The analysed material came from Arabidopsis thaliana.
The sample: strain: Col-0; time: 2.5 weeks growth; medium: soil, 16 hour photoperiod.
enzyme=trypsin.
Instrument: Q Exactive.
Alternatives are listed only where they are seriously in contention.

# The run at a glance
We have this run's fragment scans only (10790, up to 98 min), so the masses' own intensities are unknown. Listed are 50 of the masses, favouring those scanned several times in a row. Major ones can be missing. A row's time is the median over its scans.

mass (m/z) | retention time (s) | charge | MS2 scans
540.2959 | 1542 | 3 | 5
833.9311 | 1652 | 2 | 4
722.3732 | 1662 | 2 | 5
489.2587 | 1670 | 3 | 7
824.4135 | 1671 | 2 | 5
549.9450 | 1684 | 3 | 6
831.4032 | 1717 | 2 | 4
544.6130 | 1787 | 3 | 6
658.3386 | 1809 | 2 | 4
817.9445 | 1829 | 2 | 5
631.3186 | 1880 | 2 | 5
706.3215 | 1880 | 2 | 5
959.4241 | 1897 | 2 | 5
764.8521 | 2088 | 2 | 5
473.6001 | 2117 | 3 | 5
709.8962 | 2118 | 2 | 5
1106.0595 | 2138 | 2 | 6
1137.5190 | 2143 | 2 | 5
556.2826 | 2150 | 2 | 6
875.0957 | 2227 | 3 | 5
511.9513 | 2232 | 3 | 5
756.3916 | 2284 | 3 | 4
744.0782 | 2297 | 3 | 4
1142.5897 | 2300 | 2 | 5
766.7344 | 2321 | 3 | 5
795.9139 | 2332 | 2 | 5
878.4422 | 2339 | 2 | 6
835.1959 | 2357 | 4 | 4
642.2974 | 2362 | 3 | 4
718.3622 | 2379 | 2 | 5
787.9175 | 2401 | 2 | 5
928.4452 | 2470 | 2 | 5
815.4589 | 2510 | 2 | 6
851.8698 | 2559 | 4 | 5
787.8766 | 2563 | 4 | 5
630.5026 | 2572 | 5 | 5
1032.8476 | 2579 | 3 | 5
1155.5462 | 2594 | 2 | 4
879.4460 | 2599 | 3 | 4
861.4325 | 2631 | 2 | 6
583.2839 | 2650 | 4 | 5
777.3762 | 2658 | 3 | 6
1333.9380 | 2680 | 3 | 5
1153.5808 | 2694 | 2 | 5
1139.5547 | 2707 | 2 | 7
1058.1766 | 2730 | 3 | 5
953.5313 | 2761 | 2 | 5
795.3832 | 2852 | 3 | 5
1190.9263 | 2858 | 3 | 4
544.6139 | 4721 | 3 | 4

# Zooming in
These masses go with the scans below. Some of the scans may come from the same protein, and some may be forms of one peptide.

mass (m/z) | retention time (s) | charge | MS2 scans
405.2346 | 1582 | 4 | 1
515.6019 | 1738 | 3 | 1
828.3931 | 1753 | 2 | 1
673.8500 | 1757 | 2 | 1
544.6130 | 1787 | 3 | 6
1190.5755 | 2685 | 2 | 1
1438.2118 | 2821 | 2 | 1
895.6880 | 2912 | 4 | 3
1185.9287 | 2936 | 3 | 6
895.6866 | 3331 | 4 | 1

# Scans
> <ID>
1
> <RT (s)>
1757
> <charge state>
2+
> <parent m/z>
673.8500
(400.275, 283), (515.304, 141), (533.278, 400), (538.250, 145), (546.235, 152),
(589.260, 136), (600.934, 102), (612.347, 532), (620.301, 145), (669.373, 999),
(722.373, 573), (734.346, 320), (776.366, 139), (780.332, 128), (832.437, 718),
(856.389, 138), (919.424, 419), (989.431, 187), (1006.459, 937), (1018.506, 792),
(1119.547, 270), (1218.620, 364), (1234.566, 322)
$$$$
Marked peaks: 612.347 is y5+; 669.373 is y6+; 832.437 is y7+; 1018.506 is y8+; 1218.620 is y10+
Rank 1: QSIWYGPDRPK
Confidence in the match: high

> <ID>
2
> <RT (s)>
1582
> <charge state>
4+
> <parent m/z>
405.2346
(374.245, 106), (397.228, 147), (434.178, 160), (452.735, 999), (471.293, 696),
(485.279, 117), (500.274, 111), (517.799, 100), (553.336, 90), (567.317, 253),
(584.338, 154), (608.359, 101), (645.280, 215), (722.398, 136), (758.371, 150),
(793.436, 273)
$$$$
Marked peaks: 374.245 is y3+; 397.228 is y7++; 452.735 is y8-NH3++; 471.293 is y4+; 485.279 is b4+; 517.799 is y9++; 567.317 is y10++; 584.338 is b5+; 608.359 is y5+; 722.398 is y6+; 793.436 is y7+
Rank 1: QKLDVLQANHPNLK
Confidence in the match: high

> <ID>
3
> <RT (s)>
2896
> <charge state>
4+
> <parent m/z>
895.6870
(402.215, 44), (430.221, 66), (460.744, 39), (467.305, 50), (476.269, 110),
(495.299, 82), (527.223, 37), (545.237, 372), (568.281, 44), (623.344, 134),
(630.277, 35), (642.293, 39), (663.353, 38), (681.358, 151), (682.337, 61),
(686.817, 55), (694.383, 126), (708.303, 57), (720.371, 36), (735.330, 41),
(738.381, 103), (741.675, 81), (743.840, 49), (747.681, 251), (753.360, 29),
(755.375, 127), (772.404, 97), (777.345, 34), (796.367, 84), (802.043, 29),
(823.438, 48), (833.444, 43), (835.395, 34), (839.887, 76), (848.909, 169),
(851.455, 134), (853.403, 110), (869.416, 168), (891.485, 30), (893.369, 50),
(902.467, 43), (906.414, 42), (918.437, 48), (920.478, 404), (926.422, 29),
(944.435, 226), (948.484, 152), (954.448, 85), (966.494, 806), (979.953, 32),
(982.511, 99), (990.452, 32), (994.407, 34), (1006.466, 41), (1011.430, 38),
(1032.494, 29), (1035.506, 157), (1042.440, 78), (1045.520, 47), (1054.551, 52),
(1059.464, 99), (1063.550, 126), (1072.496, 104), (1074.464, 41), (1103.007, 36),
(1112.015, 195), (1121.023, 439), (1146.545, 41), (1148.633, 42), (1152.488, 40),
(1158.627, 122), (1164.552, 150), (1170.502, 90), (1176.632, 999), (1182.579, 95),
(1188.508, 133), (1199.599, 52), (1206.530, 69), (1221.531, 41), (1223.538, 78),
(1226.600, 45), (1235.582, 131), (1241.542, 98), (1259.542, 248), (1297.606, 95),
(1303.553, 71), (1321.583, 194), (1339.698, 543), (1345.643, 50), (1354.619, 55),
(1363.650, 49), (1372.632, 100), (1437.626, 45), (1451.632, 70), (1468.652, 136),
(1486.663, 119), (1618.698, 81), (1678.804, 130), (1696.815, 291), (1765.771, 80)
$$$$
Marked peaks: 460.744 is y8++; 476.269 is y4+; 495.299 is b6+; 545.237 is int PGGAFD; 623.344 is y5+; 630.277 is y11++; 663.353 is b8-H2O+; 681.358 is b8+; 686.817 is y12++; 694.383 is y6+; 720.371 is b9-H2O+; 735.330 is y13-NH3++; 738.381 is b9+; 743.840 is y13++; 848.909 is y15++; 902.467 is y8-H2O+; 906.414 is y16++; 920.478 is y8+; 948.484 is b11-H2O+; 966.494 is b11+; 979.953 is y17++; 1006.466 is y18-H2O++; 1035.506 is y9+; 1063.550 is b12+; 1072.496 is y20++; 1112.015 is y21-H2O++; 1121.023 is y21++; 1148.633 is a13+; 1158.627 is b13-H2O+; 1170.502 is y10-H2O+; 1176.632 is b13+; 1188.508 is y10+; 1241.542 is y11-H2O+; 1259.542 is y11+; 1339.698 is b14+; 1354.619 is y12-H2O+; 1372.632 is y12+; 1468.652 is y13-H2O+; 1486.663 is y13+; 1678.804 is y15-H2O+; 1696.815 is y15+
Rank 1: IGGGPLGEGLDPLYPGGAFDPLNLAEDPEAFSELK, carrying an aluminium ion in place of three protons (+23.958 Da) at an undetermined site
Confidence in the match: fairly high

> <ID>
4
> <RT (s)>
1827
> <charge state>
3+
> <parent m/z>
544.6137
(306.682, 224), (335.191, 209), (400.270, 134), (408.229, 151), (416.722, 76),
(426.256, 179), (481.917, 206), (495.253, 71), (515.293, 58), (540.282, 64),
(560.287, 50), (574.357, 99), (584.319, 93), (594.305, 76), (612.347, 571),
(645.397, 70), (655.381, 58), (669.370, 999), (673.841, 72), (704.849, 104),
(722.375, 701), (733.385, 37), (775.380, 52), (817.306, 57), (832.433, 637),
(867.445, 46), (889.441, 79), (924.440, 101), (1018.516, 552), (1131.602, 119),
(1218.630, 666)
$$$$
Relative to scan 1, this peptide measures about 285.13 Da heavier. Shared peaks include that scan's y5+, y6+, y7+, y8+ and y10+.
Marked peaks: 306.682 is y5++; 335.191 is y6++; 400.270 is y3+; 416.722 is y7++; 481.917 is y12+++; 515.293 is y4+; 612.347 is y5+; 669.370 is y6+; 673.841 is y11++; 722.375 is y12++; 775.380 is int PQSIWY; 832.433 is y7+; 1018.516 is y8+; 1131.602 is y9+; 1218.630 is y10+
Rank 1: STPQSIWYGPDRPK
Confidence in the match: high

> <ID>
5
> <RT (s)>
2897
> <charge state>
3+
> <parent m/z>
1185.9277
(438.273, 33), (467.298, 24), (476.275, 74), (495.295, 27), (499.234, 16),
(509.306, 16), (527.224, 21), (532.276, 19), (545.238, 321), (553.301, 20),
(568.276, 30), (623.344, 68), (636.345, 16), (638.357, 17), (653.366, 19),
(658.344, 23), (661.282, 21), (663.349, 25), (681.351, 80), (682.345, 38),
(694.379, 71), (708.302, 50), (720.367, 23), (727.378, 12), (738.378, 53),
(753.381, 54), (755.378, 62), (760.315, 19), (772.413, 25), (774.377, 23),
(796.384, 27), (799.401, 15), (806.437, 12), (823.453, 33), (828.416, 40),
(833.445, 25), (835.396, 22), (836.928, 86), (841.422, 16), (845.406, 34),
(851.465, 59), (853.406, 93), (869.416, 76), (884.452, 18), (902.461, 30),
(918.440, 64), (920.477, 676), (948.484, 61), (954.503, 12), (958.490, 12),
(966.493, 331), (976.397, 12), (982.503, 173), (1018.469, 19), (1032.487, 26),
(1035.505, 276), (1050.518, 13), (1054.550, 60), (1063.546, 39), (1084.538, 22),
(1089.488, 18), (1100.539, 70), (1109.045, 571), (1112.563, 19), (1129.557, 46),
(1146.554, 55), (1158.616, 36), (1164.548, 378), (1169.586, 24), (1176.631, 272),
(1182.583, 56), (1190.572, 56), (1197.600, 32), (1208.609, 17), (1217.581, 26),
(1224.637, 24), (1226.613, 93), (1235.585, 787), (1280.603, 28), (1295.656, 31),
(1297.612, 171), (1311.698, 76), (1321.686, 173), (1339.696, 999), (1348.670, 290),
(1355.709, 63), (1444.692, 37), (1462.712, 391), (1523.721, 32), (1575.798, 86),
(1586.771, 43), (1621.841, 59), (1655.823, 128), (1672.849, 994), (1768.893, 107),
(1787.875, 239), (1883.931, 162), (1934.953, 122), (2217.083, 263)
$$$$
Against scan 3, this peptide measures about 23.96 Da lighter. The peaks in common include scan 3's b12+, b13+, b14+, y4+, y5+, y6+, y8+ and y9+. Shifted by that mass: that scan's y10+ to 1164.548, y11+ to 1235.585, y12+ to 1348.670, y13+ to 1462.712, y15+ to 1672.849.
Marked peaks: 438.273 is int PLNL; 467.298 is a6+; 476.275 is y4+; 495.295 is b6+; 545.238 is int PGGAFD; 623.344 is y5+; 638.357 is int PLNLAE; 661.282 is int PEAFSE; 663.349 is b8-H2O+; 694.379 is y6+; 720.367 is b9-H2O+; 738.378 is b9+; 828.416 is y15-NH3++; 836.928 is y15++; 851.465 is b10+; 902.461 is y8-H2O+; 920.477 is y8+; 948.484 is b11-H2O+; 966.493 is b11+; 1018.469 is y9-NH3+; 1035.505 is y9+; 1063.546 is b12+; 1100.539 is y21-NH3++; 1109.045 is y21++; 1158.616 is b13-H2O+; 1164.548 is y10+; 1176.631 is b13+; 1190.572 is y22++; 1217.581 is y11-H2O+; 1235.585 is y11+; 1295.656 is y24++; 1311.698 is a14+; 1321.686 is b14-H2O+; 1339.696 is b14+; 1348.670 is y12+; 1444.692 is y13-H2O+; 1462.712 is y13+; 1575.798 is y14+; 1621.841 is b18+; 1655.823 is y15-NH3+; 1672.849 is y15+; 1768.893 is b19+; 1787.875 is y16+; 1883.931 is b20+; 1934.953 is y17+; 2217.083 is y21+
Rank 1: IGGGPLGEGLDPLYPGGAFDPLNLAEDPEAFSELK
Confidence in the match: high

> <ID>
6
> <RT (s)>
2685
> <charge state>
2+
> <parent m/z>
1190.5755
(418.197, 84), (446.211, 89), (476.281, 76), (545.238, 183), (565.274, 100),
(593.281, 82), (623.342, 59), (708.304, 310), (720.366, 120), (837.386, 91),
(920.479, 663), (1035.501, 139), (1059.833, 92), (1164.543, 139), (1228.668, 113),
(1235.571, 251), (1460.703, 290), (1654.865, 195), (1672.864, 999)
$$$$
Against scan 5, the neutral mass is about 1175.62 Da lighter. Shared peaks include that scan's y4+, y5+, y8+, y9+, y10+, y11+ and y15+. Shifted by that mass: scan 5's b18+ to 446.211 (b5+ here), b19+ to 593.281 (b6+ here), b20+ to 708.304 (b7+ here).
Marked peaks: 446.211 is b5+; 476.281 is y4+; 545.238 is int PGGAFD; 593.281 is b6+; 623.342 is y5+; 708.304 is b7+; 920.479 is y8+; 1035.501 is y9+; 1164.543 is y10+; 1235.571 is y11+; 1460.703 is b14+; 1654.865 is y15-H2O+; 1672.864 is y15+
Rank 1: YPGGAFDPLNLAEDPEAFSELK
Confidence in the match: fairly high

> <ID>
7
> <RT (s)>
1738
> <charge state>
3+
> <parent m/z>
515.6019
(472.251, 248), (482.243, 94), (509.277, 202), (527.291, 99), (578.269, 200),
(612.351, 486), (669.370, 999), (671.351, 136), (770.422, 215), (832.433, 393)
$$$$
Compared with scan 4, this peptide measures about 87.04 Da lighter. Shared peaks include scan 4's y5+, y6+ and y7+.
Marked peaks: 509.277 is b5-H2O+; 527.291 is b5+; 612.351 is y5+; 669.370 is y6+; 832.433 is y7+
Rank 1: TPQSIWYGPDRPK
Confidence in the match: fairly high

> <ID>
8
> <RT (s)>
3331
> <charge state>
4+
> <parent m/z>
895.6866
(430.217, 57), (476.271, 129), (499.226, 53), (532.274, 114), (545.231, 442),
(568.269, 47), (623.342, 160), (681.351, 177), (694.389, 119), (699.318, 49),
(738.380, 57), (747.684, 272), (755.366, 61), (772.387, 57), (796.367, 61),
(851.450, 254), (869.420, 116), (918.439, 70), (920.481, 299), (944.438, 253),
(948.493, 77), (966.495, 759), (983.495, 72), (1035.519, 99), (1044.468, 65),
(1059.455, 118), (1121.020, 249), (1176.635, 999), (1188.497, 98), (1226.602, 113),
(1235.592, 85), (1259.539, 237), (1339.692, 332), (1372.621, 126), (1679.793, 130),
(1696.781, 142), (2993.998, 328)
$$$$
Marked peaks: 476.271 is y4+; 623.342 is y5+; 681.351 is b8+; 694.389 is y6+; 738.380 is b9+; 851.450 is b10+; 920.481 is y8+; 948.493 is b11-H2O+; 966.495 is b11+; 1059.455 is y9+; 1121.020 is y21++; 1176.635 is b13+; 1188.497 is y10+; 1259.539 is y11+; 1339.692 is b14+; 1372.621 is y12+; 1679.793 is y15-NH3+; 1696.781 is y15+
Rank 1: IGGGPLGEGLDPLYPGGAFDPLNLAEDPEAFSELK and an aluminium ion in place of three protons (+23.958 Da), position not fixed by the fragments
Confidence in the match: low

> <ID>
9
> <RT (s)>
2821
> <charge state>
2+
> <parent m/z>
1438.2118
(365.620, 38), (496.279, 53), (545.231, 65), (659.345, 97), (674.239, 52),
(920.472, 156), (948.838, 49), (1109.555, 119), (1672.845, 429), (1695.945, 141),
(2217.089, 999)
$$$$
Relative to scan 5, this peptide measures about 680.35 Da lighter. Shared peaks include that scan's y8+, y15+ and y21+. Moved by the same mass: that scan's b13+ to 496.279 (b5+ here), b14+ to 659.345 (b6+ here).
Marked peaks: 496.279 is b5+; 659.345 is b6+; 920.472 is y8+; 1672.845 is y15+; 2217.089 is y21+
Rank 1: GLDPLYPGGAFDPLNLAEDPEAFSELK
Confidence in the match: low

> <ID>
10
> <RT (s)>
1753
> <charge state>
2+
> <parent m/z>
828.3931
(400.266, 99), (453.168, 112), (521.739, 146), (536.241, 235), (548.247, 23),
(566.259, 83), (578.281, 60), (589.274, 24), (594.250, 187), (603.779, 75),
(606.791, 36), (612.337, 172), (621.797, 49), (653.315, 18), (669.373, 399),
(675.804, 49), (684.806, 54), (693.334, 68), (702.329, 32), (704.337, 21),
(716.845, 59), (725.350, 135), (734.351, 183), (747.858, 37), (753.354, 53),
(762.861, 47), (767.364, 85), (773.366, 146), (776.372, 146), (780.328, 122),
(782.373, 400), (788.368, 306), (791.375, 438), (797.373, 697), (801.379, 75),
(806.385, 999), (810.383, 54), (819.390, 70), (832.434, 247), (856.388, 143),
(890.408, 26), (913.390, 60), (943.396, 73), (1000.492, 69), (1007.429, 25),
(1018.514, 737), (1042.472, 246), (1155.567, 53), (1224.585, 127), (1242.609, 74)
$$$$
Relative to scan 4, this peptide measures about 23.95 Da heavier. Shared peaks include scan 4's y3+. Moved by the same mass: scan 4's y6+ to 693.334, y7+ to 856.388, y8+ to 1042.472, y9+ to 1155.567, y10+ to 1242.609.
Marked peaks: 400.266 is y3+; 521.739 is y8++; 578.281 is y9++; 621.797 is y10++; 693.334 is y6+; 725.350 is y12-H2O++; 734.351 is y12++; 776.372 is y13-NH3++; 782.373 is b7-H2O+; 819.390 is precursor-H2O++; 856.388 is y7+; 1042.472 is y8+; 1155.567 is y9+; 1224.585 is y10-H2O+; 1242.609 is y10+
Rank 1: STPQSIWYGPDRPK + an aluminium ion in place of three protons (+23.958 Da) (site open)
Confidence in the match: fairly high

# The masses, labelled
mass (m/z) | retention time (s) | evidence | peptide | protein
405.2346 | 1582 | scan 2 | QKLDVLQANHPNLK | CBR2
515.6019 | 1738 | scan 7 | TPQSIWYGPDRPK | LHCB2.2 (or a close relative)
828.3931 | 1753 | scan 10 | STPQSIWYGPDRPK with an aluminium ion in place of three protons (+23.958 Da); the site is not settled | LHCB2.2 (or a close relative)
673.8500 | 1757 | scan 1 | QSIWYGPDRPK | LHCB2.2 (or a close relative)
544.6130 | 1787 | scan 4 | STPQSIWYGPDRPK | LHCB2.2 (or a close relative)
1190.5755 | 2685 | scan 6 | YPGGAFDPLNLAEDPEAFSELK | LHCB2.2 (or a close relative)
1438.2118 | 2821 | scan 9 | GLDPLYPGGAFDPLNLAEDPEAFSELK (uncertain) | LHCB2.2 (or a close relative), if the peptide is right
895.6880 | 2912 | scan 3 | IGGGPLGEGLDPLYPGGAFDPLNLAEDPEAFSELK + an aluminium ion in place of three protons (+23.958 Da) (site open) | LHCB2.2 (or a close relative)
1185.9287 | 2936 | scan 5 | IGGGPLGEGLDPLYPGGAFDPLNLAEDPEAFSELK | LHCB2.2 (or a close relative)
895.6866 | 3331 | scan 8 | IGGGPLGEGLDPLYPGGAFDPLNLAEDPEAFSELK with an aluminium ion in place of three protons (+23.958 Da) (unlocalised) (only a guess) | LHCB2.2 (or a close relative), if the peptide is right

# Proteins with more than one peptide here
- Scans 1, 3, 4, 5, 6, 7 and 10: 5 peptides of Chlorophyll a-b binding protein 2.2, chloroplastic (LHCB2.2, Q9S7J7). These scans cover residues 43-56 and 176-210 of its 265 residues. Each could also come from a close relative. Scans 8 and 9 may belong here too.